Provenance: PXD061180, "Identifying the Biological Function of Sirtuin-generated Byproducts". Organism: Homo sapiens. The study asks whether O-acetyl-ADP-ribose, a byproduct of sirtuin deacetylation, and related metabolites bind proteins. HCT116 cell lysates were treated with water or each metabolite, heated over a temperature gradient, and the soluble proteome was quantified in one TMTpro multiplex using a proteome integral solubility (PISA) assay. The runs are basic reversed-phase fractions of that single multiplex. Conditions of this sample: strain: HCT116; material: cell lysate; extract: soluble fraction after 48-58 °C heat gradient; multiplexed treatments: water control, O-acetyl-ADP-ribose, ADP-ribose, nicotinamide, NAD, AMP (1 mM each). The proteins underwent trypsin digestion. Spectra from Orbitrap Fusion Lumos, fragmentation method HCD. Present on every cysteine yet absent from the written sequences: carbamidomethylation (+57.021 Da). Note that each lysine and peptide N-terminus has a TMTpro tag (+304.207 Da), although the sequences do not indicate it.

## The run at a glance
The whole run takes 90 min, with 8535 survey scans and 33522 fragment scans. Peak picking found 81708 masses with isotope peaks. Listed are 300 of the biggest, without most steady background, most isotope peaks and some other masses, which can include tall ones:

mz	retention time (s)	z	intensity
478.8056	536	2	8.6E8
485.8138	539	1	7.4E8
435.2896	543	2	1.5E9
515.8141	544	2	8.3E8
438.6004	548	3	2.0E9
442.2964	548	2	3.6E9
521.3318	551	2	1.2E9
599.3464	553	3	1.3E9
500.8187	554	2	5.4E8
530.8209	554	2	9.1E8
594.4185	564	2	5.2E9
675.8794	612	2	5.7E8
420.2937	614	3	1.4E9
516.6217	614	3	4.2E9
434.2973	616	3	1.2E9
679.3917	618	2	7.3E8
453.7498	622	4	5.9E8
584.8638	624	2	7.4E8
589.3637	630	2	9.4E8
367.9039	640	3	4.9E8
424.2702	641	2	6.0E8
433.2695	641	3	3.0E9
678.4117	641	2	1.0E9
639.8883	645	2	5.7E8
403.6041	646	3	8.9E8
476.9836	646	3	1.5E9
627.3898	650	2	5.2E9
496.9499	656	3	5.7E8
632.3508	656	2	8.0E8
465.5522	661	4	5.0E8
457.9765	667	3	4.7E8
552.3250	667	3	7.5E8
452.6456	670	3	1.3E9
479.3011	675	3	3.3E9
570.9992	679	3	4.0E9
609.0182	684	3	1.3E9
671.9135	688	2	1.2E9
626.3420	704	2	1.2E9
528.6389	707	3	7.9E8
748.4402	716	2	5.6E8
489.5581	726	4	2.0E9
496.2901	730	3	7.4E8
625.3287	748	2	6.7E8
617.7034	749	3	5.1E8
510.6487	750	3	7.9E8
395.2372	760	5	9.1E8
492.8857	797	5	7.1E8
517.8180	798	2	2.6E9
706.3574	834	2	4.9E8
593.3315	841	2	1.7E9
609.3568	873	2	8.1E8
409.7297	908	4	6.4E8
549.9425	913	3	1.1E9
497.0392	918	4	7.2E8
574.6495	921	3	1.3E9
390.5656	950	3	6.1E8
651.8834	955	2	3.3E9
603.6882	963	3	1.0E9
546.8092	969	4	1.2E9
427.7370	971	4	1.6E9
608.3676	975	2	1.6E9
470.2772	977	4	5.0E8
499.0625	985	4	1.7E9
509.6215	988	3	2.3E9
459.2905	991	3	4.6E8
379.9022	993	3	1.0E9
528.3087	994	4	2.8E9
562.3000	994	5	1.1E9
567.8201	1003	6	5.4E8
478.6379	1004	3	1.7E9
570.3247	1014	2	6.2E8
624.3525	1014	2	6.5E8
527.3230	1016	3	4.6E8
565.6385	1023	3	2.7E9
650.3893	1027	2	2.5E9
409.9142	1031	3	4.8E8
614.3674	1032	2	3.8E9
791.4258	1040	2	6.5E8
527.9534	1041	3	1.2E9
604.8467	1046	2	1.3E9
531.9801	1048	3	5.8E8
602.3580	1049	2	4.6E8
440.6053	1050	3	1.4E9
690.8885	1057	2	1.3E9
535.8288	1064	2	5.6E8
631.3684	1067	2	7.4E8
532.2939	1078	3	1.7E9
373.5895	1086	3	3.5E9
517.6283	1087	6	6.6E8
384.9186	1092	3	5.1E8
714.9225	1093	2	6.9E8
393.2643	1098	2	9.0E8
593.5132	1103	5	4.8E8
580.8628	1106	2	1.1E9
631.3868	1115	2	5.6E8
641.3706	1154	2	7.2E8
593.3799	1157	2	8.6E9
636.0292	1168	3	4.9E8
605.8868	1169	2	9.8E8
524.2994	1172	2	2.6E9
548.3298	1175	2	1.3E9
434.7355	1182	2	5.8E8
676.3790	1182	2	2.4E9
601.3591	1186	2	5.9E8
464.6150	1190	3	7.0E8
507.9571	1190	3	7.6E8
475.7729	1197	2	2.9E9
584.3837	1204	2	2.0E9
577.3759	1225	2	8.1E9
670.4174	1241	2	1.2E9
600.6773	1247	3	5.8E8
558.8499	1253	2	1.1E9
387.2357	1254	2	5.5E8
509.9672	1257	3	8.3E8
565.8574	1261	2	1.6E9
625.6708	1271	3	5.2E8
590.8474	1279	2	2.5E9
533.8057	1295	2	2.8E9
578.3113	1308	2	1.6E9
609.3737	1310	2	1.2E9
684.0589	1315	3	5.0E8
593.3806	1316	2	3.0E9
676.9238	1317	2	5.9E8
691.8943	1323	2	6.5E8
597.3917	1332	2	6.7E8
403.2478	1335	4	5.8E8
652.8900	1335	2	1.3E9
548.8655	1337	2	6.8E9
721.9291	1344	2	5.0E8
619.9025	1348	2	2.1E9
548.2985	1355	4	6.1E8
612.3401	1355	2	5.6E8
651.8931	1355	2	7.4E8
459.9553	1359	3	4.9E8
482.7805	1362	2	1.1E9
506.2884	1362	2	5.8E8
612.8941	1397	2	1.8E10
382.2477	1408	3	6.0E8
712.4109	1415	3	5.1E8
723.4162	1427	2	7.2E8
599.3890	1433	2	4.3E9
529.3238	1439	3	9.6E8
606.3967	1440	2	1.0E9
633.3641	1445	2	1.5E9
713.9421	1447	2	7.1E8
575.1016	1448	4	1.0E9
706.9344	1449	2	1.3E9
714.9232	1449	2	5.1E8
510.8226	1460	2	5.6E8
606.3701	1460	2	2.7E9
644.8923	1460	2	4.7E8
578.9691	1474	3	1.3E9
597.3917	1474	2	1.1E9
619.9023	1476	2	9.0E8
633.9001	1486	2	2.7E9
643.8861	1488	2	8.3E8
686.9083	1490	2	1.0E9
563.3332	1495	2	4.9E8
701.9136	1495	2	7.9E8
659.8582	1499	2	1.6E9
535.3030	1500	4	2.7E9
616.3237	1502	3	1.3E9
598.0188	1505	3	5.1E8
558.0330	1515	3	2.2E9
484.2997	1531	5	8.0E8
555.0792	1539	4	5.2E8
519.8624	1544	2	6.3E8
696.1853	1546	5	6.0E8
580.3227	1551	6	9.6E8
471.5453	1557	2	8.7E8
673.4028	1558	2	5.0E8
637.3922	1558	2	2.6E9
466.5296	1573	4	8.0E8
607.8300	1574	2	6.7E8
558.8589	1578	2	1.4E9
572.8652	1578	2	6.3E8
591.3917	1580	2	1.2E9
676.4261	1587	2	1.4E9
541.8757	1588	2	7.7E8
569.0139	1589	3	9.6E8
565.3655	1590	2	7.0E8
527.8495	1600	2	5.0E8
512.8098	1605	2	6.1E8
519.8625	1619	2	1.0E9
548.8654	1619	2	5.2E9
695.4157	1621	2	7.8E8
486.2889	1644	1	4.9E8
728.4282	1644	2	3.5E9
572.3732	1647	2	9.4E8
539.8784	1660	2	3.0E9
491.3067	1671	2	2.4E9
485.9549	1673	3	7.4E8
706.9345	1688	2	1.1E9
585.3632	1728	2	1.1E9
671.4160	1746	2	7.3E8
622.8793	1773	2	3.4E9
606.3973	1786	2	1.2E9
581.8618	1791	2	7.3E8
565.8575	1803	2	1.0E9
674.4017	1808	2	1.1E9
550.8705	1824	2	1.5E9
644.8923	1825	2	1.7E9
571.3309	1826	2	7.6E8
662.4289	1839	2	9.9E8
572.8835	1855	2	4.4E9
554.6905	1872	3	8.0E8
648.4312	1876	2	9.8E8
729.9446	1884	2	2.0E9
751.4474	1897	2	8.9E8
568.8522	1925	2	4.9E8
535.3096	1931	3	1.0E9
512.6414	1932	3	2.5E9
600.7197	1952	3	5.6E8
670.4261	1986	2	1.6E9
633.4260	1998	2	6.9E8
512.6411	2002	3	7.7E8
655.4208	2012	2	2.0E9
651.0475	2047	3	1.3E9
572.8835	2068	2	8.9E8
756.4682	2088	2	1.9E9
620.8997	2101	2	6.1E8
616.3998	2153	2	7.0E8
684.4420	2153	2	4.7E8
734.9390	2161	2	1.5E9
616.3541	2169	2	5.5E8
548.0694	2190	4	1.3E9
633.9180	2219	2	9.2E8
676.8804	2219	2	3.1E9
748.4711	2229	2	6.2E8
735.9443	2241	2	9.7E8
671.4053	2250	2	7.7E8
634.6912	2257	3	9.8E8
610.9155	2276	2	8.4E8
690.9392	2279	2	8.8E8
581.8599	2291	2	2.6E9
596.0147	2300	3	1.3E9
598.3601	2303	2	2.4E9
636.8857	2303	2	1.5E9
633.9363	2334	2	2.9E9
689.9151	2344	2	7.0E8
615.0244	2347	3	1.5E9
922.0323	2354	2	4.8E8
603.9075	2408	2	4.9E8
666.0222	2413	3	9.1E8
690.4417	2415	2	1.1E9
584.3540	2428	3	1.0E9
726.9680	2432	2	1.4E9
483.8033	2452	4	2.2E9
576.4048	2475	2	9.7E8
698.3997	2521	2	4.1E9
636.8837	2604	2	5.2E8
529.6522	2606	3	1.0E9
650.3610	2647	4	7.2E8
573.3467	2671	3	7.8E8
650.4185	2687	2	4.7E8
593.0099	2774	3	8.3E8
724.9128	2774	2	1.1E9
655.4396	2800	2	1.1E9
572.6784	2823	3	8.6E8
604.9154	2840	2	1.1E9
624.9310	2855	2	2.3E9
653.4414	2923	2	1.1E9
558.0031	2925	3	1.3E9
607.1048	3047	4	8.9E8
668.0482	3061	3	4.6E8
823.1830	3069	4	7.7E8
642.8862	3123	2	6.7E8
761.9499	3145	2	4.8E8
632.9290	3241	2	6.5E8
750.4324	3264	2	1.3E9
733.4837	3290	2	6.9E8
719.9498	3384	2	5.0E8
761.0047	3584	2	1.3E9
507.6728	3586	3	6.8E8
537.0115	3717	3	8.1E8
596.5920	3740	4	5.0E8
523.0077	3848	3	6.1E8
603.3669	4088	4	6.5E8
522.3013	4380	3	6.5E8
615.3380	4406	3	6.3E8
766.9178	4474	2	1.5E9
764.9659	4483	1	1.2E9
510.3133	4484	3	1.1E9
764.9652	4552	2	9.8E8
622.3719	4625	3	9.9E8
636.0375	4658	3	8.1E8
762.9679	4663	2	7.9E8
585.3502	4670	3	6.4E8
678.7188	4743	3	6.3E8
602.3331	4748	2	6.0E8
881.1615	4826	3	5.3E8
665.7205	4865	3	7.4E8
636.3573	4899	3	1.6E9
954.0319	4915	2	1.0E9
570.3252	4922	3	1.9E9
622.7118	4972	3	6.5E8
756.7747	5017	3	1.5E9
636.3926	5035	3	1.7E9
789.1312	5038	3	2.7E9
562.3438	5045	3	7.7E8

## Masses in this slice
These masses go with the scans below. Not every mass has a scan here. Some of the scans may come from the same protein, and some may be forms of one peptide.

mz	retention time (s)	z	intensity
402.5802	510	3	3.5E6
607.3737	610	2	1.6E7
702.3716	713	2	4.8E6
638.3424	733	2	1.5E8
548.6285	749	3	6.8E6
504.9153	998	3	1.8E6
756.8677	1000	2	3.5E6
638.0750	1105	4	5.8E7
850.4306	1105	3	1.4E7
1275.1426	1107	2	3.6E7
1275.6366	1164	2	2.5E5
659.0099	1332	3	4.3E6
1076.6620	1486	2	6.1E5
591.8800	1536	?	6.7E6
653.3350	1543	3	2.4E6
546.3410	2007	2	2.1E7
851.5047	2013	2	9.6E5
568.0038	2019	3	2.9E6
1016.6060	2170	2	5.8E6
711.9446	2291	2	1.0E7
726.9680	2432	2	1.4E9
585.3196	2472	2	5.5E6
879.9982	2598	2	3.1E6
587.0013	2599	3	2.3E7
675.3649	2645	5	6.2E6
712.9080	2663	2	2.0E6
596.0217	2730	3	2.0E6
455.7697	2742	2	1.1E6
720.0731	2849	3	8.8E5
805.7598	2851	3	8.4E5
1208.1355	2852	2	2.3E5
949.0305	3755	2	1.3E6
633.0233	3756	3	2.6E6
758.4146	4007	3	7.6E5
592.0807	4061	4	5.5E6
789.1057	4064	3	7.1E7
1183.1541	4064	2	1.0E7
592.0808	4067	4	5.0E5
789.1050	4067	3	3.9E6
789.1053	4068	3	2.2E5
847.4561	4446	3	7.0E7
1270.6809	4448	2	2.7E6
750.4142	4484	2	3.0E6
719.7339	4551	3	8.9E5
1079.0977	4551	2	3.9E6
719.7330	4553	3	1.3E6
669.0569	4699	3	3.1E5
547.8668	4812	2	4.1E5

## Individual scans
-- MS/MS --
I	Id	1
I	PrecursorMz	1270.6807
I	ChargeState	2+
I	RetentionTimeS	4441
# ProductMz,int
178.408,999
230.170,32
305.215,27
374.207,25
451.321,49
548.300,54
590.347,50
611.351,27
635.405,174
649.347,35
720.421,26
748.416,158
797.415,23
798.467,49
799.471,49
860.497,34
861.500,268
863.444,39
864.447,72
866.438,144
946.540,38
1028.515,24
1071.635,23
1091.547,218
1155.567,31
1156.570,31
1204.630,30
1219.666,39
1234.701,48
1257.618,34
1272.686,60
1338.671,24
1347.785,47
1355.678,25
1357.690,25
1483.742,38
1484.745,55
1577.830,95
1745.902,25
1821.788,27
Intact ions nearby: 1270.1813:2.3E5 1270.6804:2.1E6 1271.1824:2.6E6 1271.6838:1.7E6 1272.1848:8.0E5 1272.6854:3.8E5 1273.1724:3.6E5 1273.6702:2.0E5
Best match: GIDASDYQTVQIFYPSK (confidence 90%)
Protein: Prolyl endopeptidase (PREP, P48147)
Assigned peaks: tag ion (305.215) | y1 (451.321) | b3 (590.347) | y3 (635.405) | a5 (720.421) | b5 (748.416) | y4 (798.467) | y4 M+1 (799.471) | b6 (863.444)

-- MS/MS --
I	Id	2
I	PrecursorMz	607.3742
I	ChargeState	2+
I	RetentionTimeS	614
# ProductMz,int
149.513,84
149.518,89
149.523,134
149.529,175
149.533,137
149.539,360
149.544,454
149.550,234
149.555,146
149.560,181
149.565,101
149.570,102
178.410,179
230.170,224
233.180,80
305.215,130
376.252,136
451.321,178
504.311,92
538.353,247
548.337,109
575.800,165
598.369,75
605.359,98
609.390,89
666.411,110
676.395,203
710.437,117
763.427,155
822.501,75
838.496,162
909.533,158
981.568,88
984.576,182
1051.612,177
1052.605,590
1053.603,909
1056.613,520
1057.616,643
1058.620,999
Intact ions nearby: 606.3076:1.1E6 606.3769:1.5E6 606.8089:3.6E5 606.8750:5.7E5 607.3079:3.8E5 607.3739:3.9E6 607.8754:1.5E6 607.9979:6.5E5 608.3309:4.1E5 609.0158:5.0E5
Best match: AGATASK (confidence 99%)
Protein: Ankyrin repeat and LEM domain-containing protein 2 (ANKLE2, Q86XL3)
Assigned peaks: tag ion (305.215) | b1 (376.252) | y1 (451.321) | b3 (504.311) | y2 (538.353) | p-H2O++ (598.369) | b4 (605.359) | y3 (609.390) | b5 (676.395) | y4 (710.437) | b6 (763.427) | y6 (838.496)

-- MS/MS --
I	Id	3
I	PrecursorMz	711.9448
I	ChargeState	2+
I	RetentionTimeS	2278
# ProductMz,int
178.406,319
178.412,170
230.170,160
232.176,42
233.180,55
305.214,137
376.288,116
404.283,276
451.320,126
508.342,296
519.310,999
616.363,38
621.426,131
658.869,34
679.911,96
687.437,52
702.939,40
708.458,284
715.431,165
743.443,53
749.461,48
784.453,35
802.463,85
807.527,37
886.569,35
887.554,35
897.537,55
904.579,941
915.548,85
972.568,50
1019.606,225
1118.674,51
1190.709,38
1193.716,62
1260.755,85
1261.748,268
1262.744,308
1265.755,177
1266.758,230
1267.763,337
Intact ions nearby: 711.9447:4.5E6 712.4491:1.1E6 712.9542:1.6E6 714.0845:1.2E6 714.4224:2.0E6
Best match: VDPVSLGK (confidence 99%)
Protein: G protein-regulated inducer of neurite outgrowth 1 (GPRIN1, Q7Z2K8)
Assigned peaks: tag ion (305.214) | a1 (376.288) | b1 (404.283) | y1 (451.320) | y2 (508.342) | b2 (519.310) | b3 (616.363) | y3 (621.426) | a4 (687.437) | p-H2O++ (702.939) | y4 (708.458) | b4 (715.431) | b5-H2O (784.453) | b5 (802.463) | y5 (807.527) | y6-H2O (886.569) | y6-NH3 (887.554) | b6-H2O (897.537) | y6 (904.579) | b6 (915.548) | b7 (972.568) | y7 (1019.606)

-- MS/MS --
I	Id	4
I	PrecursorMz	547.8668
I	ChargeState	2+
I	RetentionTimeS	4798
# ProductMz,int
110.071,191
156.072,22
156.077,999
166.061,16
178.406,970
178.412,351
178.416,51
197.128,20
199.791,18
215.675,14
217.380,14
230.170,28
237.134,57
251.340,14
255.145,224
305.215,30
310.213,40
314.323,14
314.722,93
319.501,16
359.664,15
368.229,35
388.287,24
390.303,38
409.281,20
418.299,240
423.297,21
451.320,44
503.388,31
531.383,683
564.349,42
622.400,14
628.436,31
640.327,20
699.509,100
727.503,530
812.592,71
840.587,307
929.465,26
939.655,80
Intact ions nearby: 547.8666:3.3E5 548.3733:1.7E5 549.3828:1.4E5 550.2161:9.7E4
Best match: LLPVLVH (confidence 99%)
Protein: Metaxin-1 (MTX1, Q13505)
Assigned peaks: H immonium (110.071) | y1 (156.077) | internal PV (197.128) | y2-H2O (237.134) | y2 (255.145) | tag ion (305.215) | internal LPV (310.213) | y3 (368.229) | a1 (390.303) | internal PVLV (409.281) | b1 (418.299) | internal LPVL (423.297) | a2 (503.388) | b2 (531.383) | y5 (564.349) | b3 (628.436) | a4 (699.509) | b4 (727.503) | a5 (812.592) | b5 (840.587) | b6 (939.655)

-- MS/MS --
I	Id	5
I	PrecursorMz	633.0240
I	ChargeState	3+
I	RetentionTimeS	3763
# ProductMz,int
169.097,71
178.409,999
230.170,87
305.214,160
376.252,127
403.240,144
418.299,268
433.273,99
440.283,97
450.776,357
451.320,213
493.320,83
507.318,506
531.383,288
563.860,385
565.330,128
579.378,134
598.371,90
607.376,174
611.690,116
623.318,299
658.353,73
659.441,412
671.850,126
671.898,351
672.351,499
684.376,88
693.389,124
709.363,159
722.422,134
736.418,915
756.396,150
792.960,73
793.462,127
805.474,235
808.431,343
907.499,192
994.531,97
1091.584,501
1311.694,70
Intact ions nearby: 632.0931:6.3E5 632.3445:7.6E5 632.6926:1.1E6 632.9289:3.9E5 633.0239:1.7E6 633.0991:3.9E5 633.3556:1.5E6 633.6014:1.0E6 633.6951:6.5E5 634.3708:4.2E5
Best match: LLQM(+15.99)PSVVNYSGLR (confidence 99%)
Protein: Inverted formin-2 (INF2, Q27J81)
Assigned peaks: tag ion (305.214) | b1 (418.299) | b2 (531.383) | p-CH4SO+++ (611.690) | b3 (659.441) | y6 (709.363) | y7 (808.431) | y8 (907.499) | y9 (994.531) | y10 (1091.584)

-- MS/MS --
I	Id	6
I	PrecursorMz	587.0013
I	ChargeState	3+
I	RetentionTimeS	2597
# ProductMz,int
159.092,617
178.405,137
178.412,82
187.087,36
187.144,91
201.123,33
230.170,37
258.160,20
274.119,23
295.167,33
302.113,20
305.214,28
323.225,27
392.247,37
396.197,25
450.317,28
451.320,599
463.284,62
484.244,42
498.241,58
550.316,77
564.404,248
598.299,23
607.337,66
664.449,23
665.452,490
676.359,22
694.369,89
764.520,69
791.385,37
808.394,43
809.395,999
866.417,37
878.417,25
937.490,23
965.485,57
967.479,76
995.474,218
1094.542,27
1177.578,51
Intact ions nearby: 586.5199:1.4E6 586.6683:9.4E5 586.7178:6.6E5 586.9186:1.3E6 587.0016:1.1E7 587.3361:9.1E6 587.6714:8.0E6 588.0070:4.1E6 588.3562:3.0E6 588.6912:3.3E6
Best match: SASGSDWVTIK (confidence 99%)
Protein: Prolyl endopeptidase (PREP, P48147)
Assigned peaks: W immonium (159.092) | internal VT (201.123) | internal DW-CO (274.119) | internal DW (302.113) | tag ion (305.214) | b1 (392.247) | y1 (451.320) | b2 (463.284) | b3 (550.316) | y2 (564.404) | b4 (607.337) | y3 (665.452) | b5-H2O (676.359) | b5 (694.369) | y4 (764.520) | b6-H2O (791.385) | b6 (809.395) | a7 (967.479) | b7 (995.474) | b8 (1094.542) | b9-H2O (1177.578)

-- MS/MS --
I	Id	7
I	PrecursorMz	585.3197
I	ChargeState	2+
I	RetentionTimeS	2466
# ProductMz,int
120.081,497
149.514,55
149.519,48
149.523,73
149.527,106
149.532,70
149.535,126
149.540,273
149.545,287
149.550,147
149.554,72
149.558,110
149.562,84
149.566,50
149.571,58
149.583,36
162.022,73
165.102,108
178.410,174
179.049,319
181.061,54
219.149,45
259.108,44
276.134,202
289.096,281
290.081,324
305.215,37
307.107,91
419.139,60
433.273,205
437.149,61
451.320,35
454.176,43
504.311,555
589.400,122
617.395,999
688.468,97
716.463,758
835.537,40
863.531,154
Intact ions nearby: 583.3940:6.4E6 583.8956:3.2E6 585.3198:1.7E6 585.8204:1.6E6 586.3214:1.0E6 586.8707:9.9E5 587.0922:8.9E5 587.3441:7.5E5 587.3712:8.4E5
Best match: QALVFQC (confidence 99%)
Protein: tRNA (guanine(26)-N(2))-dimethyltransferase (TRMT1, Q9NXH9)
Assigned peaks: F immonium (120.081) | y1 (179.049) | internal FQ (276.134) | y2-H2O (289.096) | y2-NH3 (290.081) | tag ion (305.215) | y2 (307.107) | b1 (433.273) | y3-NH3 (437.149) | y3 (454.176) | b2 (504.311) | a3 (589.400) | b3 (617.395) | a4 (688.468) | b4 (716.463) | a5 (835.537) | b5 (863.531)

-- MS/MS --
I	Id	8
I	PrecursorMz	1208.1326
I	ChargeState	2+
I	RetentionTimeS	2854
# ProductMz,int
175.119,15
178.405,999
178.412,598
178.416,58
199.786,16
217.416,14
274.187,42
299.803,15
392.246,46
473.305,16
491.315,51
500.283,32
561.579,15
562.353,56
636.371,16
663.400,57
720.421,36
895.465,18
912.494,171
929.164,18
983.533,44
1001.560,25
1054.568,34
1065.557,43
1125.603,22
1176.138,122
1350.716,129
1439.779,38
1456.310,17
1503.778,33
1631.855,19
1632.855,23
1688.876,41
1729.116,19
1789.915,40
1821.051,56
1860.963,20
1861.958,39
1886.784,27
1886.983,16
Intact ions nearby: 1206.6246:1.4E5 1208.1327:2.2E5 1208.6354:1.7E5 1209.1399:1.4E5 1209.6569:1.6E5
Best match: SVATGPM(+15.99)TPQAAAPPAFPEVR (confidence 99%)
Protein: G protein-regulated inducer of neurite outgrowth 1 (GPRIN1, Q7Z2K8)
Assigned peaks: y1 (175.119) | y2 (274.187) | b1 (392.246) | b2-H2O (473.305) | b2 (491.315) | y4 (500.283) | b3 (562.353) | b4 (663.400) | b5 (720.421) | y8-NH3 (895.465) | y8 (912.494) | y9 (983.533) | b8-CH4SO (1001.560) | y10 (1054.568) | b8 (1065.557) | y11 (1125.603) | p-CH4SO++ (1176.138) | y13 (1350.716) | b13-CH4SO (1439.779) | b13 (1503.778) | y16-CH4SO (1631.855) | y16-CH4SO M+1 (1632.855) | y17-CH4SO (1688.876) | y18-CH4SO (1789.915) | y19-CH4SO (1860.963) | y19-CH4SO M+1 (1861.958)

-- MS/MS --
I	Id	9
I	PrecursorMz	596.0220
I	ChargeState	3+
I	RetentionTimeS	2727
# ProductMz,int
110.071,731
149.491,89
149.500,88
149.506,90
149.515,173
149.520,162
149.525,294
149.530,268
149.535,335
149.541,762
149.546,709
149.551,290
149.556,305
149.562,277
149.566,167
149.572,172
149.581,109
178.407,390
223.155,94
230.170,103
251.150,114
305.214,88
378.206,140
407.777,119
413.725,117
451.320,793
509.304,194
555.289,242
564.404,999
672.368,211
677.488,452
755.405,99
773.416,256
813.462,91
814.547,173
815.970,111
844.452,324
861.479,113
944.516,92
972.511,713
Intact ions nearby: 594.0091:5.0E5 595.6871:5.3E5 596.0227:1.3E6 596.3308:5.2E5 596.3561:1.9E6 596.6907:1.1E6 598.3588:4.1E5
Best match: GFYTAQHLLK (confidence 99%)
Protein: NADPH:adrenodoxin oxidoreductase, mitochondrial (FDXR, P22570)
Assigned peaks: H immonium (110.071) | internal HL-CO (223.155) | internal HL (251.150) | tag ion (305.214) | y4++ (407.777) | y1 (451.320) | b2 (509.304) | b7++ (555.289) | y2 (564.404) | b3 (672.368) | y3 (677.488) | b4-H2O (755.405) | b4 (773.416) | y4 (814.547) | b5 (844.452) | a6 (944.516) | b6 (972.511)

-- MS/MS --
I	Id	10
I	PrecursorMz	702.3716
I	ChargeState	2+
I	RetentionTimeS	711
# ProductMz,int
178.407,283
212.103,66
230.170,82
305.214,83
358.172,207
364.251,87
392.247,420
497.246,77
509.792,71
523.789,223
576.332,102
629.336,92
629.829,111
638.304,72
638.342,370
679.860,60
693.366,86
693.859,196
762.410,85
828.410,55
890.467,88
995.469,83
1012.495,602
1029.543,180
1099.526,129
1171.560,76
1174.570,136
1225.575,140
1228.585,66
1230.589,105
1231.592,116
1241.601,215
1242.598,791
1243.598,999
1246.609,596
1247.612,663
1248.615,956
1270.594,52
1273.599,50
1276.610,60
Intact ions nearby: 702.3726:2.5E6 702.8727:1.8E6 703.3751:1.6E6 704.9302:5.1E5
Best match: SPSWQRPNQ (confidence 99%)
Protein: PDZ and LIM domain protein 5 (PDLIM5, Q96HC4)
Assigned peaks: tag ion (305.214) | y3 (358.172) | a1 (364.251) | b1 (392.247) | y4-NH3 (497.246) | b6++ (523.789) | b3 (576.332) | b8++ (629.336) | p-H2O++ (693.366) | p-NH3++ (693.859) | b4 (762.410) | y6 (828.410) | b5 (890.467) | y8-NH3 (995.469) | y8 (1012.495) | b6-NH3 (1029.543)

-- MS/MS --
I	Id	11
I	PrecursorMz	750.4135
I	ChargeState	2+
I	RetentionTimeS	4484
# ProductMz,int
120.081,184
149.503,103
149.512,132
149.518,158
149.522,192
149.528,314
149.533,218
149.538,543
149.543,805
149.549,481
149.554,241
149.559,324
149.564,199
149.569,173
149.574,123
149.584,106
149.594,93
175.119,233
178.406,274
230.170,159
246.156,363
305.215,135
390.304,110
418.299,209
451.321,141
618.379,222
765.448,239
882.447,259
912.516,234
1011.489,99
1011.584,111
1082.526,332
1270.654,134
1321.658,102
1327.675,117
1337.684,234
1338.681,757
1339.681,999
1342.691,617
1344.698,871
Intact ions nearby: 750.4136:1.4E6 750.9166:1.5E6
Best match: LAEFFVNEAR (confidence 99%)
Protein: Gamma-glutamyl hydrolase (GGH, Q92820)
Assigned peaks: F immonium (120.081) | y1 (175.119) | y2 (246.156) | tag ion (305.215) | a1 (390.304) | b1 (418.299) | b3 (618.379) | b4 (765.448) | y7 (882.447) | b5 (912.516) | y8 (1011.489) | b6 (1011.584) | y9 (1082.526)

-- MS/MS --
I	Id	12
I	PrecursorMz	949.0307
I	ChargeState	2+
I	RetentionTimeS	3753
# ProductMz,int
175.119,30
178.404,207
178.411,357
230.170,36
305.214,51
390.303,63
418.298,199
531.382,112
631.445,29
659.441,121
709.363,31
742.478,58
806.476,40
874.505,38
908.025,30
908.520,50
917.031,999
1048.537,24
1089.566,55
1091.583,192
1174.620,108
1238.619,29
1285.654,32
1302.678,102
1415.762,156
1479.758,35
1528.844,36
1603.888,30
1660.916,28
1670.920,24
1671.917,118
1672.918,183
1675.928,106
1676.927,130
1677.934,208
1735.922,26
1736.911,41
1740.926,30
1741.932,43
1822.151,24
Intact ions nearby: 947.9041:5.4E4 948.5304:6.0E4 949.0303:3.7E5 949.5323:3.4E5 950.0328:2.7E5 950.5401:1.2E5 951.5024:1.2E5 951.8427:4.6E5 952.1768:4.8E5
The same neutral mass as scan 5, at another charge and at about the same time. Recurring here: scan 5's b1, b2, b3, y6 and y10.
Best match: LLQM(+15.99)PSVVNYSGLR (confidence 90%)
Protein: Inverted formin-2 (INF2, Q27J81)
Assigned peaks: y1 (175.119) | tag ion (305.214) | a1 (390.303) | b1 (418.298) | b2 (531.382) | a3 (631.445) | b3 (659.441) | y6 (709.363) | b4-CH4SO (742.478) | b4 (806.476) | p-CH4SO++ (917.031) | y10 (1091.583) | y11-CH4SO (1174.620) | y11 (1238.619) | y12-CH4SO (1302.678) | y13-CH4SO (1415.762) | y13 (1479.758)

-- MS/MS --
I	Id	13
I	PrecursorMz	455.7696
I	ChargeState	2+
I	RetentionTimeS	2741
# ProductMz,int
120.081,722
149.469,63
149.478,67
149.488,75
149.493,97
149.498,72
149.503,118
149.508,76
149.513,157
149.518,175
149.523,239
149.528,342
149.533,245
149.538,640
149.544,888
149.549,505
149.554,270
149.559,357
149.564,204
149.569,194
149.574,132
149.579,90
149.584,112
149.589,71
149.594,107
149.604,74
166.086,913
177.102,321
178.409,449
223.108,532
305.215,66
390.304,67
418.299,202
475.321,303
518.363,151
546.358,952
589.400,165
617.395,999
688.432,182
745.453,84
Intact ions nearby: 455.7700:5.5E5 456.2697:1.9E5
Best match: LGAAAGF (confidence 99%)
Protein: Quinone oxidoreductase PIG3 (TP53I3, Q53FA7)
Assigned peaks: F immonium (120.081) | y1 (166.086) | y2 (223.108) | tag ion (305.215) | a1 (390.304) | b1 (418.299) | b2 (475.321) | a3 (518.363) | b3 (546.358) | a4 (589.400) | b4 (617.395) | b5 (688.432) | b6 (745.453)

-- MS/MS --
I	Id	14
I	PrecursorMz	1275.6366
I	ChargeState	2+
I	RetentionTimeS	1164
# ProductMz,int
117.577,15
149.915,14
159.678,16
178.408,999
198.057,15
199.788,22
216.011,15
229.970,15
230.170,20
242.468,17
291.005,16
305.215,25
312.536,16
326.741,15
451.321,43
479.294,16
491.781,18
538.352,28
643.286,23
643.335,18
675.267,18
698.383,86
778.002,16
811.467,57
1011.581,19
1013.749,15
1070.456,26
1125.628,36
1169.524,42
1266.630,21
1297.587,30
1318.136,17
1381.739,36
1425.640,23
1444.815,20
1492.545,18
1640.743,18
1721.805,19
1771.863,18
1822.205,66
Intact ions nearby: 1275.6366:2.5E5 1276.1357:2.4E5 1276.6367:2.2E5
Best match: Q(+0.98)CQCTSVGAQNTVICSK (confidence 50%) or QCQ(+0.98)CTSVGAQNTVICSK (confidence 45%)
The doubt is over which residue is modified.
Protein: Epithelial cell adhesion molecule (EPCAM, P16422)
Assigned peaks, assuming the first: tag ion (305.215) | y1 (451.321) | y2 (538.352) | y3 (698.383) | y4 (811.467) | y6 (1011.581) | b6 (1070.456) | y7 (1125.628) | b7 (1169.524) | p-H2O++ (1266.630) | b9 (1297.587) | y10 (1381.739) | b10 (1425.640) | b12 (1640.743) | b13-H2O (1721.805)

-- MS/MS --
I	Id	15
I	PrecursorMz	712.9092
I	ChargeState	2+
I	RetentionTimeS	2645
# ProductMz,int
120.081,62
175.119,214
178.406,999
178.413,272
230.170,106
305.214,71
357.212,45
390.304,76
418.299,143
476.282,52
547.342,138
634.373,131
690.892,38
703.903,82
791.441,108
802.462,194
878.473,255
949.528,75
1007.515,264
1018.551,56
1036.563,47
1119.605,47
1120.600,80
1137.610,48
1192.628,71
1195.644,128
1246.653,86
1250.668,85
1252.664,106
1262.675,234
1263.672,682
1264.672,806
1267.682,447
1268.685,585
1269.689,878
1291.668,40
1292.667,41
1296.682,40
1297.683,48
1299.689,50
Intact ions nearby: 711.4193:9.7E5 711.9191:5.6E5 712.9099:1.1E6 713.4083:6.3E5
Best match: IESPAFSTLR (confidence 99%)
Protein: B-cell scaffold protein with ankyrin repeats (BANK1, Q8NDB2)
Assigned peaks: F immonium (120.081) | y1 (175.119) | tag ion (305.214) | a1 (390.304) | b1 (418.299) | y4 (476.282) | b2 (547.342) | b3 (634.373) | p-H2O++ (703.903) | y7 (791.441) | b5 (802.462) | y8 (878.473) | b6 (949.528) | y9 (1007.515) | b7-H2O (1018.551) | b7 (1036.563) | b8-H2O (1119.605) | b8 (1137.610)

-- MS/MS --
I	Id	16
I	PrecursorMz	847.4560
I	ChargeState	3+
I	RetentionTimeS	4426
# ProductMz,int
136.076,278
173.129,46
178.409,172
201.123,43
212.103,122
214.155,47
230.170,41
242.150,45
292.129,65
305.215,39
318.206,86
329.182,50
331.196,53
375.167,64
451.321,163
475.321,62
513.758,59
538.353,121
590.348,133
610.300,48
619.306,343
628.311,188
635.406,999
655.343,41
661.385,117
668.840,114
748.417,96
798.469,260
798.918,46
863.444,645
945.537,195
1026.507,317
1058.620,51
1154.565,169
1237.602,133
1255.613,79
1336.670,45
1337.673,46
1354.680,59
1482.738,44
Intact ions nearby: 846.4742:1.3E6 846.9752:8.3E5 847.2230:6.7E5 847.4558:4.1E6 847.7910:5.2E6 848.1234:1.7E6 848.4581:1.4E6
The same neutral mass as scan 1, in a different charge state and at about the same time. Shared peaks include scan 1's b3, b5, b6, y1, y3 and y4.
Best match: GIDASDYQTVQIFYPSK (confidence 99%)
Protein: Prolyl endopeptidase (PREP, P48147)
Assigned peaks: Y immonium (136.076) | internal TV-CO (173.129) | internal TV (201.123) | internal QI-CO (214.155) | internal QI (242.150) | internal YQ (292.129) | tag ion (305.215) | y3++ (318.206) | internal QTV (329.182) | y1 (451.321) | b2 (475.321) | y2 (538.353) | b3 (590.348) | y3 (635.406) | b4 (661.385) | b5 (748.417) | y4 (798.469) | b6 (863.444) | y5 (945.537) | b7 (1026.507) | y6 (1058.620) | b8 (1154.565) | b9-H2O (1237.602) | b9 (1255.613) | b10-H2O (1336.670) | b10-H2O M+1 (1337.673) | b10 (1354.680) | b11 (1482.738)

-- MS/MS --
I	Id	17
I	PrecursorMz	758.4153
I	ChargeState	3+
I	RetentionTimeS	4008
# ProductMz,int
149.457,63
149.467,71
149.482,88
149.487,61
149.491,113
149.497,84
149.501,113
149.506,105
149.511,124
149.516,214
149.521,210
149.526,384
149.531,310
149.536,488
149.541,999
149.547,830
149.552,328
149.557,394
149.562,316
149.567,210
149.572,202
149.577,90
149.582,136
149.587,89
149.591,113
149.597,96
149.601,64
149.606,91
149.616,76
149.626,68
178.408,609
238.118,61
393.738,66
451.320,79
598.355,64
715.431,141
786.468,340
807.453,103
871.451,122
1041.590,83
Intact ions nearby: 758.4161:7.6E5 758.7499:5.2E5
Best match: PIAEAPSAFTLGSEM(+15.99)K (confidence 90%)
Protein: E3 SUMO-protein ligase RanBP2 (RANBP2, P49792)
Assigned peaks: y1 (451.320) | y2 (598.355) | b4 (715.431) | b5 (786.468) | y5-CH4SO (807.453) | y5 (871.451) | b8 (1041.590)

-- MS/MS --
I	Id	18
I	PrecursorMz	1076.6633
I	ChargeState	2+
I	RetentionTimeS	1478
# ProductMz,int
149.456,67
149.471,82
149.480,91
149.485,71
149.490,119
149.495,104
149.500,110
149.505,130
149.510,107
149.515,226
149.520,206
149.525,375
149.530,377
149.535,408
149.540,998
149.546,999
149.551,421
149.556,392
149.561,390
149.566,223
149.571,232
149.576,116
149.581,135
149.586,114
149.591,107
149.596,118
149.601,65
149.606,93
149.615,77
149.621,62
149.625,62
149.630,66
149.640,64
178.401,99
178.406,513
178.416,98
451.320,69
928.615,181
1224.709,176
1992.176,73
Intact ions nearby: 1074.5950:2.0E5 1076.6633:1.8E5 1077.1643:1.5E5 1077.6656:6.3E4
Best match: KEETQPPVALK (confidence 60%)
Protein: SERPINE1 mRNA-binding protein 1 (SERBP1, Q8NC51), if the peptide is right
Assigned peaks: y1 (451.320) | y6 (928.615) | b5 (1224.709)

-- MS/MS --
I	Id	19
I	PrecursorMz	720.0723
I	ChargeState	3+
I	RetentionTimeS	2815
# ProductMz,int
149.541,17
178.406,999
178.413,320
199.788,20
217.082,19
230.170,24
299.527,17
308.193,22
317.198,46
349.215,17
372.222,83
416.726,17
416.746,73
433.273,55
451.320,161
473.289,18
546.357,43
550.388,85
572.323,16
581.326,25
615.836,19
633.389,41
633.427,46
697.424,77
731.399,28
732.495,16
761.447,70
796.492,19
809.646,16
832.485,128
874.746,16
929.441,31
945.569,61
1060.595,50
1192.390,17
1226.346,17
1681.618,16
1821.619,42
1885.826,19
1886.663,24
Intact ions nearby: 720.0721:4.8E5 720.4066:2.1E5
Best match: QLSQALDTSNVM(+15.99)VK (confidence 99%)
Protein: Inverted formin-2 (INF2, Q27J81)
Assigned peaks: y3++ (349.215) | b1 (433.273) | y1 (451.320) | b2 (546.357) | y2 (550.388) | b3 (633.389) | y3-CH4SO (633.427) | y3 (697.424) | y4-CH4SO (732.495) | b4 (761.447) | y4 (796.492) | b5 (832.485) | b6 (945.569) | b7 (1060.595)

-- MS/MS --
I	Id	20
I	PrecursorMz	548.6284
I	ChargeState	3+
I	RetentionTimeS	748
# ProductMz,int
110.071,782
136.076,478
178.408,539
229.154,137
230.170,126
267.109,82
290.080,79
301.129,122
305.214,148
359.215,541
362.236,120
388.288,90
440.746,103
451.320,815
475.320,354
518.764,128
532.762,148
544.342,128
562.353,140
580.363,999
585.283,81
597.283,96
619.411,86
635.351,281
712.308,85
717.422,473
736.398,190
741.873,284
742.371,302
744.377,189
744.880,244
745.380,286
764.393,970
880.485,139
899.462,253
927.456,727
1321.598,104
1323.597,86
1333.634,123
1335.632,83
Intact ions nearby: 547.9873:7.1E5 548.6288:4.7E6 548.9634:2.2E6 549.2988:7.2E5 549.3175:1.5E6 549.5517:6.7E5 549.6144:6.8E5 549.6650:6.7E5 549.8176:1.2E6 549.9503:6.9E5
Best match: GICEYHEK (confidence 99%)
Protein: Protein SGT1 homolog (SUGT1, Q9Y2Z0)
Assigned peaks: H immonium (110.071) | Y immonium (136.076) | internal HE (267.109) | internal CE (290.080) | internal YH (301.129) | tag ion (305.214) | y3++ (359.215) | b1 (362.236) | y4++ (440.746) | y1 (451.320) | b2 (475.320) | b6++ (532.762) | y2-H2O (562.353) | y2 (580.363) | y6++ (585.283) | b7++ (597.283) | b3 (635.351) | y3 (717.422) | a4 (736.398) | b4 (764.393) | y4 (880.485) | a5 (899.462) | b5 (927.456)

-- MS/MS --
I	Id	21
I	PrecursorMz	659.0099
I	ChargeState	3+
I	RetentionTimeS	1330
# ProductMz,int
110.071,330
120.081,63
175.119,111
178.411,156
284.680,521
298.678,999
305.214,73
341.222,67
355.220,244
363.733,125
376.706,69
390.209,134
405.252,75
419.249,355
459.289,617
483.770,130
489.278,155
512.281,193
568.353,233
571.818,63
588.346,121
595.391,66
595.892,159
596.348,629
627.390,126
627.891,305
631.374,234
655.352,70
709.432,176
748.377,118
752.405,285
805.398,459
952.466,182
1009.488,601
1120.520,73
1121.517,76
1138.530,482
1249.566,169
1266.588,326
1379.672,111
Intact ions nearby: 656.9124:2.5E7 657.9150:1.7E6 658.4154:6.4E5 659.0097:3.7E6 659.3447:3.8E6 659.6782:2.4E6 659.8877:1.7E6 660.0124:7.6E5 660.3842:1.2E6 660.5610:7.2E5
Best match: PGHLQEGFGCVVTNR (confidence 99%)
Protein: SERPINE1 mRNA-binding protein 1 (SERBP1, Q8NC51)
Assigned peaks: H immonium (110.071) | F immonium (120.081) | y1 (175.119) | b3++ (298.678) | tag ion (305.214) | b4++ (355.220) | y3 (390.209) | b5++ (419.249) | b2 (459.289) | b6++ (483.770) | y4 (489.278) | b7++ (512.281) | a3 (568.353) | y5 (588.346) | b3 (596.348) | b4 (709.432) | y6 (748.377) | y7 (805.398) | y8 (952.466) | y9 (1009.488) | y10-H2O (1120.520) | y10-H2O M+1 (1121.517) | y10 (1138.530) | y11-NH3 (1249.566) | y11 (1266.588) | y12 (1379.672)

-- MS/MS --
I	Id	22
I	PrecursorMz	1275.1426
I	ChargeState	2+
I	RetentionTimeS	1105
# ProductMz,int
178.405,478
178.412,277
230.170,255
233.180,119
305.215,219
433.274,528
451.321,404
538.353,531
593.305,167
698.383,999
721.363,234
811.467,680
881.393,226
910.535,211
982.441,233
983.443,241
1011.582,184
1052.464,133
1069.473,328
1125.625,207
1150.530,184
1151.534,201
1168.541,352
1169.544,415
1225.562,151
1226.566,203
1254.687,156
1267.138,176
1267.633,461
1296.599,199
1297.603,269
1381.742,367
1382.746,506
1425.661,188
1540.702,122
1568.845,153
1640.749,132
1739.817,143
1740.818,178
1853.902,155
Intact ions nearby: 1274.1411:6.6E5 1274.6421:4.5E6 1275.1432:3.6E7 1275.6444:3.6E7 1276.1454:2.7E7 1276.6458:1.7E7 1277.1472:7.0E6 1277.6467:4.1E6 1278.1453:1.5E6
Best match: QCQCTSVGAQNTVICSK (confidence 99%)
Protein: Epithelial cell adhesion molecule (EPCAM, P16422)
Assigned peaks: tag ion (305.215) | b1 (433.274) | y1 (451.321) | y2 (538.353) | b2 (593.305) | y3 (698.383) | b3 (721.363) | y4 (811.467) | b4 (881.393) | y5 (910.535) | b5 (982.441) | b5 M+1 (983.443) | y6 (1011.582) | b6 (1069.473) | y7 (1125.625) | b7-H2O (1150.530) | b7-H2O M+1 (1151.534) | b7 (1168.541) | b7 M+1 (1169.544) | b8 (1225.562) | b8 M+1 (1226.566) | b9 (1296.599) | b9 M+1 (1297.603) | y10 (1381.742) | y10 M+1 (1382.746)

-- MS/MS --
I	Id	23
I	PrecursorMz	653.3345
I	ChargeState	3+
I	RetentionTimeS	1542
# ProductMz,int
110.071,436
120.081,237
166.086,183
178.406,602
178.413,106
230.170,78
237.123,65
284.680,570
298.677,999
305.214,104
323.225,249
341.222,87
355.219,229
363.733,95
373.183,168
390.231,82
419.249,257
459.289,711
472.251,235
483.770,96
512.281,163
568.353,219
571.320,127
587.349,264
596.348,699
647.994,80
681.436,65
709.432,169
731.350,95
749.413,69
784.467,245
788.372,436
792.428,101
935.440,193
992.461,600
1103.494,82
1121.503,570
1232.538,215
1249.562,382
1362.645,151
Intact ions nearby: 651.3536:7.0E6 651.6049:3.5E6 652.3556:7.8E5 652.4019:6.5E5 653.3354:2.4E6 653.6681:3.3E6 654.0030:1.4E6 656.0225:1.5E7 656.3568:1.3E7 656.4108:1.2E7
Against scan 21, the neutral mass is about 17.03 Da lighter. Recurring here: that scan's b2, b3, b3++, b4, b4++, b5++, b6++ and b7++. Moved by the same mass: that scan's y3 to 373.183, y4 to 472.251, y5 to 571.320, y6 to 731.350, y7 to 788.372.
Best match: PGHLQEGFGCVVTN(-17.03)R (confidence 70%)
Protein: SERPINE1 mRNA-binding protein 1 (SERBP1, Q8NC51), if the peptide is right
Assigned peaks: H immonium (110.071) | F immonium (120.081) | b3++ (298.677) | tag ion (305.214) | b4++ (355.219) | y3 (373.183) | b5++ (419.249) | b2 (459.289) | y4 (472.251) | b6++ (483.770) | b7++ (512.281) | a3 (568.353) | y5 (571.320) | b3 (596.348) | a4 (681.436) | b4 (709.432) | y6 (731.350) | y7 (788.372) | y8 (935.440) | y9 (992.461) | y10-H2O (1103.494) | y10 (1121.503) | y11-NH3 (1232.538) | y11 (1249.562) | y12 (1362.645)

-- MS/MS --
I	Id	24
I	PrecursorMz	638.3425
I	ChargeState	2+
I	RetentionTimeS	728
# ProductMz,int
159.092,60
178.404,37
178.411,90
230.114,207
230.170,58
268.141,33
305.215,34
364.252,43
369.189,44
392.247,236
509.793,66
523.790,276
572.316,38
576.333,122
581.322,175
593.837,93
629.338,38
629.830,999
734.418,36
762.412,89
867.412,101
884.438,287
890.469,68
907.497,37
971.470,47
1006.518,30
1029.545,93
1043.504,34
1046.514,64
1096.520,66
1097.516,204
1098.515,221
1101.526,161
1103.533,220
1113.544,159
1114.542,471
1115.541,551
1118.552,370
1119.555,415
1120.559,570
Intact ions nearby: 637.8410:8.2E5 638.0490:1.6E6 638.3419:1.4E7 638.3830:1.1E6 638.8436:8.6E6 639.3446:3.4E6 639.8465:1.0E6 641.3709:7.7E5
Compared with scan 10, this peptide measures about 128.06 Da lighter. The peaks in common include that scan's b1, b3, b4, b5 and b6++. Shifted by that mass: scan 10's y3 to 230.114 (y2 here), y8 to 884.438 (y7 here).
Best match: SPSWQRPN (confidence 99%)
Protein: PDZ and LIM domain protein 5 (PDLIM5, Q96HC4)
Assigned peaks: W immonium (159.092) | y2 (230.114) | tag ion (305.215) | a1 (364.252) | y3-NH3 (369.189) | b1 (392.247) | b6++ (523.790) | b7++ (572.316) | b3 (576.333) | p-H2O++ (629.338) | p-NH3++ (629.830) | a4 (734.418) | b4 (762.412) | y7-NH3 (867.412) | y7 (884.438) | b5 (890.469) | b6-NH3 (1029.545)

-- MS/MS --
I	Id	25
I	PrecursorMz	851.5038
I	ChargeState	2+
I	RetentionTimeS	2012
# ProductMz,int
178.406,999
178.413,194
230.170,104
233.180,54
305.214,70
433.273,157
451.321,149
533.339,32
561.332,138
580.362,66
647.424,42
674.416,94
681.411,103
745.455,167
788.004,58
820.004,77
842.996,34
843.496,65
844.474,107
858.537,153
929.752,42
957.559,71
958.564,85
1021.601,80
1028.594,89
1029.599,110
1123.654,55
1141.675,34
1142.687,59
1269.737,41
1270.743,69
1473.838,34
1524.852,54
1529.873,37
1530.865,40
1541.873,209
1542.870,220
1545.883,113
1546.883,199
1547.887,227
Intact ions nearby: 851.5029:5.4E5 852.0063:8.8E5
Best match: QQLALYTEK (confidence 99%)
Protein: Alpha-taxilin (TXLNA, P40222)
Assigned peaks: tag ion (305.214) | b1 (433.273) | y1 (451.321) | a2 (533.339) | b2 (561.332) | y2 (580.362) | b3 (674.416) | y3 (681.411) | b4 (745.455) | p-NH3++ (842.996) | p-NH3++ M+1 (843.496) | y4 (844.474) | b5 (858.537) | y5 (957.559) | y5 M+1 (958.564) | b6 (1021.601) | y6 (1028.594) | y6 M+1 (1029.599) | y7 (1141.675) | y8 (1269.737)

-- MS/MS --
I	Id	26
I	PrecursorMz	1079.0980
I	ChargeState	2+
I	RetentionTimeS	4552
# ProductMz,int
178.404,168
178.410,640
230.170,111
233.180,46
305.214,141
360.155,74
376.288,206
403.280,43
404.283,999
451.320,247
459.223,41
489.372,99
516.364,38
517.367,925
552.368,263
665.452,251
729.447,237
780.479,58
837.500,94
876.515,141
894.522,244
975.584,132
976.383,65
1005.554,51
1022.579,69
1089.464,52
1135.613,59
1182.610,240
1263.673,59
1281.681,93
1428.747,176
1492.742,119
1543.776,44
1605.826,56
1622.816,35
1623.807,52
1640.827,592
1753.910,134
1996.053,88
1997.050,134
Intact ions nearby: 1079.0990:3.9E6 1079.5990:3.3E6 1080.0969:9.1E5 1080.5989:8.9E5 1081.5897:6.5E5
Best match: VIPDFVCQGGDITK (confidence 99%)
Protein: E3 SUMO-protein ligase RanBP2 (RANBP2, P49792)
Assigned peaks: tag ion (305.214) | internal PDF (360.155) | a1 (376.288) | b1 (404.283) | y1 (451.320) | internal PDFV (459.223) | a2 (489.372) | b2 (517.367) | y2 (552.368) | y3 (665.452) | b4 (729.447) | y4 (780.479) | y5 (837.500) | b5 (876.515) | y6 (894.522) | b6 (975.584) | y7-NH3 (1005.554) | y7 (1022.579) | b7 (1135.613) | y8 (1182.610) | b8 (1263.673) | y9 (1281.681) | y10 (1428.747) | b11 (1492.742) | y11 (1543.776) | b12 (1605.826) | y12-H2O (1622.816) | y12-NH3 (1623.807) | y12 (1640.827) | y13 (1753.910)

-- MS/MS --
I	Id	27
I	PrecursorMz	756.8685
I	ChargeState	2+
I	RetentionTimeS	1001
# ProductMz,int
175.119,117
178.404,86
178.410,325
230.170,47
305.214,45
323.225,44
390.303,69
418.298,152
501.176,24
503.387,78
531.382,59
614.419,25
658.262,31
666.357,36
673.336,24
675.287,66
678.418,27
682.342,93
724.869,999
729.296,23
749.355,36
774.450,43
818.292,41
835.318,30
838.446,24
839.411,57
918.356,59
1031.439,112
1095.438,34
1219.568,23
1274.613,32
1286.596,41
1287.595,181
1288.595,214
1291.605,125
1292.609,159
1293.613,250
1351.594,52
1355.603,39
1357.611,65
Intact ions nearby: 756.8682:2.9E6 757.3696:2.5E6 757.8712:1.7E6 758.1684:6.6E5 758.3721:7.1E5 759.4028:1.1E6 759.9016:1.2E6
Best match: IIM(+15.99)CPQCDR (confidence 99%)
Protein: Anoctamin-6 (ANO6, Q4KMQ2)
Assigned peaks: y1 (175.119) | tag ion (305.214) | a1 (390.303) | b1 (418.298) | a2 (503.387) | b2 (531.382) | b3-CH4SO (614.419) | y5-NH3 (658.262) | y5 (675.287) | b3 (678.418) | p-CH4SO++ (724.869) | b4-CH4SO (774.450) | y6-NH3 (818.292) | y6 (835.318) | b4 (838.446) | y7-CH4SO (918.356) | y8-CH4SO (1031.439) | y8 (1095.438) | b8-CH4SO (1274.613)

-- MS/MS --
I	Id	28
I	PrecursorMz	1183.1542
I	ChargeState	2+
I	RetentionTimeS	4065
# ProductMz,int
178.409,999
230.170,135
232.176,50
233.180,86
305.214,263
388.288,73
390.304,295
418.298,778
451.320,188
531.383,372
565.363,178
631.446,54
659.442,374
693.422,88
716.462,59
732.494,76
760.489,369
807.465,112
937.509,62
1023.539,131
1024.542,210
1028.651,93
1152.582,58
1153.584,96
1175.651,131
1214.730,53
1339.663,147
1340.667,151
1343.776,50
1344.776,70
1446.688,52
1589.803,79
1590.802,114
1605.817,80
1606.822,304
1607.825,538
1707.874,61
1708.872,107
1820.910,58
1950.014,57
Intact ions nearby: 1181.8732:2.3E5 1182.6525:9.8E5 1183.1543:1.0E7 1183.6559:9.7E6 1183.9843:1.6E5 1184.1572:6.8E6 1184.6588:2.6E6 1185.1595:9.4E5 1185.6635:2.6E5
Best match: IIQTPGLWESENQNK (confidence 99%)
Protein: Ras-related protein Rab-18 (RAB18, Q9NP72)
Assigned peaks: tag ion (305.214) | a1 (390.304) | b1 (418.298) | y1 (451.320) | b2 (531.383) | y2 (565.363) | a3 (631.446) | b3 (659.442) | y3 (693.422) | a4 (732.494) | b4 (760.489) | y4 (807.465) | y6 (1023.539) | y7 (1152.582) | y11 (1605.817)

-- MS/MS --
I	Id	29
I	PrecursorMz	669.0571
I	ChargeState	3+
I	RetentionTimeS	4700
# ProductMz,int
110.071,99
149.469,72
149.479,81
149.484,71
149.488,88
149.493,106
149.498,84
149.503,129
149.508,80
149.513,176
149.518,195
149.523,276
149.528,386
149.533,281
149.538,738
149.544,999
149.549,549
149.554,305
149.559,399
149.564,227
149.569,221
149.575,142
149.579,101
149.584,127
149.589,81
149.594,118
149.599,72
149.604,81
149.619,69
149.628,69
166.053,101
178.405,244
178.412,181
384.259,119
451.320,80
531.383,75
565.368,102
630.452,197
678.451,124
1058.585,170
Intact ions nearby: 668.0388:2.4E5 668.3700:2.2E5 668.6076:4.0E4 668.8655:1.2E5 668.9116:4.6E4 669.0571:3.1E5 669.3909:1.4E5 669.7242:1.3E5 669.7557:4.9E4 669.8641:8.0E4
Best match: LLVHWAECLQK (confidence 35%)
Protein: E3 SUMO-protein ligase RanBP2 (RANBP2, P49792), if the peptide is right
Assigned peaks: H immonium (110.071) | b4++ (384.259) | y1 (451.320) | b2 (531.383) | b3 (630.452)

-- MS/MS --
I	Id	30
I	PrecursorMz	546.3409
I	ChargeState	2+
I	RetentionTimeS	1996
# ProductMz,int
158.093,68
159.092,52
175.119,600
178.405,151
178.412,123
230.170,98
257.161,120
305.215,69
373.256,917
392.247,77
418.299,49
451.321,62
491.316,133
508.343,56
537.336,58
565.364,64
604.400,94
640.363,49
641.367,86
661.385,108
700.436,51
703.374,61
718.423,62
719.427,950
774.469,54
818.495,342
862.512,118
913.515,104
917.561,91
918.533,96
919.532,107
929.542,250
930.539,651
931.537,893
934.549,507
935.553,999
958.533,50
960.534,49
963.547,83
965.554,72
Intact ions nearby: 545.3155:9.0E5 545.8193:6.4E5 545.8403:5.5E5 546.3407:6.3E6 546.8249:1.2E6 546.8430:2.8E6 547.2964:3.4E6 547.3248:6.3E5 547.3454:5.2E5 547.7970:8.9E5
Best match: SVLDVVR (confidence 98%)
Protein: Tubulin beta-4B chain (TUBB4B, P68371) (or a close relative)
Assigned peaks: y1-NH3 (158.093) | y1 (175.119) | y2-NH3 (257.161) | tag ion (305.215) | y3 (373.256) | b1 (392.247) | b2 (491.316) | p-H2O++ (537.336) | b3 (604.400) | y6 (700.436) | b4 (719.427) | b5 (818.495) | b6 (917.561)

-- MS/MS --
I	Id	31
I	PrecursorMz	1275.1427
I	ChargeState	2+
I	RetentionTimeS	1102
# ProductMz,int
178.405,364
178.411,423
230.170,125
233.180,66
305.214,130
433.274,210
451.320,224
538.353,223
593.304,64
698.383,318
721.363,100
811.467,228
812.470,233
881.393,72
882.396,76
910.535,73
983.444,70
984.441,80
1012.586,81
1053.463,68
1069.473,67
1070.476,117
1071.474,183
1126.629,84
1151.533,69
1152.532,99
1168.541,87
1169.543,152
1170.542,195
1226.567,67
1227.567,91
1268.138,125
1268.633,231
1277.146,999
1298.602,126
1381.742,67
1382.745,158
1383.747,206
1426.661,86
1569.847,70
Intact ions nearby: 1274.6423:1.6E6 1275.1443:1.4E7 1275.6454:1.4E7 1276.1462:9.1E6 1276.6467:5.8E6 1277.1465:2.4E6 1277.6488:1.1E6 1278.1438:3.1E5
The same precursor as scan 22 and at about the same time. Shared peaks include that scan's b6, b7, y1, y2, y3, y4, y5 and y10.
Best match: QCQCTSVGAQNTVICSK (confidence 99%)
Protein: Epithelial cell adhesion molecule (EPCAM, P16422)
Assigned peaks: tag ion (305.214) | b1 (433.274) | y1 (451.320) | y2 (538.353) | b2 (593.304) | y3 (698.383) | b3 (721.363) | y4 (811.467) | y4 M+1 (812.470) | b4 (881.393) | b4 M+1 (882.396) | y5 (910.535) | b6 (1069.473) | b7 (1168.541) | y10 (1381.742)

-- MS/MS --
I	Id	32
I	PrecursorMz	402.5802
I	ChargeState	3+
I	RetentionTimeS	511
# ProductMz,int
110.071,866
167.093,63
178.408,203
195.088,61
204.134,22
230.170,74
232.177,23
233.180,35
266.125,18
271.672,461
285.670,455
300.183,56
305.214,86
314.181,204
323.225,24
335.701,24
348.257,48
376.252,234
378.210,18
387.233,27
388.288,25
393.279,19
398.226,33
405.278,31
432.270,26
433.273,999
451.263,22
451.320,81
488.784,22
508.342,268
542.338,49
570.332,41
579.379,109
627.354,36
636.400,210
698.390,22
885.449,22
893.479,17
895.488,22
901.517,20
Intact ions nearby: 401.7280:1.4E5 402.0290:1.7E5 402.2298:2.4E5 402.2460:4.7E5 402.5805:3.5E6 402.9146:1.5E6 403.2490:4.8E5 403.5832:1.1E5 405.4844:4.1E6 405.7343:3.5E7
Best match: AGHGAGK (confidence 99%)
Protein: Prolyl endopeptidase (PREP, P48147)
Assigned peaks: H immonium (110.071) | internal GH-CO (167.093) | internal GH (195.088) | internal HGA (266.125) | b3++ (285.670) | tag ion (305.214) | b4++ (314.181) | a1 (348.257) | b1 (376.252) | b6++ (378.210) | y5++ (387.233) | a2 (405.278) | b2 (433.273) | y1 (451.320) | y2 (508.342) | a3 (542.338) | b3 (570.332) | y3 (579.379) | b4 (627.354) | y4 (636.400) | b5 (698.390)

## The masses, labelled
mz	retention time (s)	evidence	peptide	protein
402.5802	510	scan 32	AGHGAGK	PREP
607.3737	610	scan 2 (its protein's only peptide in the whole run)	AGATASK	ANKLE2 (rests on one peptide)
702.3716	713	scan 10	SPSWQRPNQ	PDLIM5
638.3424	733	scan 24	SPSWQRPN	PDLIM5
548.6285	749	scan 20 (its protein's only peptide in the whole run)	GICEYHEK	SUGT1 (rests on one peptide)
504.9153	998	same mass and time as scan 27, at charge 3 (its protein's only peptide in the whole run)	IIM(+15.99)CPQCDR	ANO6 (rests on one peptide)
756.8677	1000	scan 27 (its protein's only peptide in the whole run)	IIM(+15.99)CPQCDR	ANO6 (rests on one peptide)
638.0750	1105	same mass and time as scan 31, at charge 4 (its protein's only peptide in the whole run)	QCQCTSVGAQNTVICSK	EPCAM (rests on one peptide)
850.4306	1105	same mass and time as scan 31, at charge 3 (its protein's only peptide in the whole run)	QCQCTSVGAQNTVICSK	EPCAM (rests on one peptide)
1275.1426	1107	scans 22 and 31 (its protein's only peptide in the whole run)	QCQCTSVGAQNTVICSK	EPCAM (rests on one peptide)
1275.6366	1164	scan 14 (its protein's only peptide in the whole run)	Q(+0.98)CQCTSVGAQNTVICSK (site uncertain)	EPCAM (rests on one peptide)
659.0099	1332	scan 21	PGHLQEGFGCVVTNR	SERBP1
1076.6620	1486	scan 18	KEETQPPVALK (uncertain)	SERBP1, if the peptide is right
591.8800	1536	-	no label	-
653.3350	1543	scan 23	PGHLQEGFGCVVTN(-17.03)R (uncertain)	SERBP1, if the peptide is right
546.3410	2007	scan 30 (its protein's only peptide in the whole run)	SVLDVVR	TUBB4B (or a close relative) (rests on one peptide)
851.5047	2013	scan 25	QQLALYTEK	TXLNA
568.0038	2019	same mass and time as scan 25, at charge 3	QQLALYTEK	TXLNA
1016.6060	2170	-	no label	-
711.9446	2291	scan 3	VDPVSLGK	GPRIN1
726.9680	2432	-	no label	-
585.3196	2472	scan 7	QALVFQC	TRMT1
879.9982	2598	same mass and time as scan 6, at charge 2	SASGSDWVTIK	PREP
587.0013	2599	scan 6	SASGSDWVTIK	PREP
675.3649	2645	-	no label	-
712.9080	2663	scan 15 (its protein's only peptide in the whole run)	IESPAFSTLR	BANK1 (rests on one peptide)
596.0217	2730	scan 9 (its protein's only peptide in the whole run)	GFYTAQHLLK	FDXR (rests on one peptide)
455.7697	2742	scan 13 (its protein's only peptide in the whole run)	LGAAAGF	TP53I3 (rests on one peptide)
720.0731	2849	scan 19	QLSQALDTSNVM(+15.99)VK	INF2
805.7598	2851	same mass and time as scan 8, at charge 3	SVATGPM(+15.99)TPQAAAPPAFPEVR	GPRIN1
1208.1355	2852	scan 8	SVATGPM(+15.99)TPQAAAPPAFPEVR	GPRIN1
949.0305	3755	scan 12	LLQM(+15.99)PSVVNYSGLR	INF2
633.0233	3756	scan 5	LLQM(+15.99)PSVVNYSGLR	INF2
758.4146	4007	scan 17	PIAEAPSAFTLGSEM(+15.99)K	RANBP2
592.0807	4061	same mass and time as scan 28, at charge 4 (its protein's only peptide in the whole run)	IIQTPGLWESENQNK	RAB18 (rests on one peptide)
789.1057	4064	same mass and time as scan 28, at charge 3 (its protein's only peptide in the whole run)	IIQTPGLWESENQNK	RAB18 (rests on one peptide)
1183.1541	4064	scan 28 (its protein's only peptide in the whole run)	IIQTPGLWESENQNK	RAB18 (rests on one peptide)
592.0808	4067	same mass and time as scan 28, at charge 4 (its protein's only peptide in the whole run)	IIQTPGLWESENQNK	RAB18 (rests on one peptide)
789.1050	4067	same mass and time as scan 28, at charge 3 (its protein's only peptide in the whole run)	IIQTPGLWESENQNK	RAB18 (rests on one peptide)
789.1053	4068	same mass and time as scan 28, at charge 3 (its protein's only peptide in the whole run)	IIQTPGLWESENQNK	RAB18 (rests on one peptide)
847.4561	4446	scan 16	GIDASDYQTVQIFYPSK	PREP
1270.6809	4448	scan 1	GIDASDYQTVQIFYPSK	PREP
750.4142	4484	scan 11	LAEFFVNEAR	GGH
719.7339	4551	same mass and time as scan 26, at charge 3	VIPDFVCQGGDITK	RANBP2
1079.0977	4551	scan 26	VIPDFVCQGGDITK	RANBP2
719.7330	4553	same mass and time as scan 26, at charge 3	VIPDFVCQGGDITK	RANBP2
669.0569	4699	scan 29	LLVHWAECLQK (only a guess)	RANBP2, if the peptide is right
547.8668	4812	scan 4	LLPVLVH	MTX1

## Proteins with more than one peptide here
- Scans 1, 6, 16 and 32: 3 peptides of Prolyl endopeptidase (PREP, P48147). These scans cover residues 144-154, 429-445 and 678-684 of its 710 residues.
- Scans 3 and 8: 2 peptides of G protein-regulated inducer of neurite outgrowth 1 (GPRIN1, Q7Z2K8). These scans cover residues 416-423 and 870-890 of its 1008 residues.
- Scans 5, 12 and 19: 2 peptides of Inverted formin-2 (INF2, Q27J81). These scans cover residues 41-54 and 127-140 of its 1249 residues.
- Scans 10 and 24: 2 peptides of PDZ and LIM domain protein 5 (PDLIM5, Q96HC4). These scans cover residues 360-368 of its 596 residues.
- Scans 17 and 26: 2 peptides of E3 SUMO-protein ligase RanBP2 (RANBP2, P49792). These scans cover residues 1813-1828 and 3116-3129 of its 3224 residues. Scan 29 may belong here too.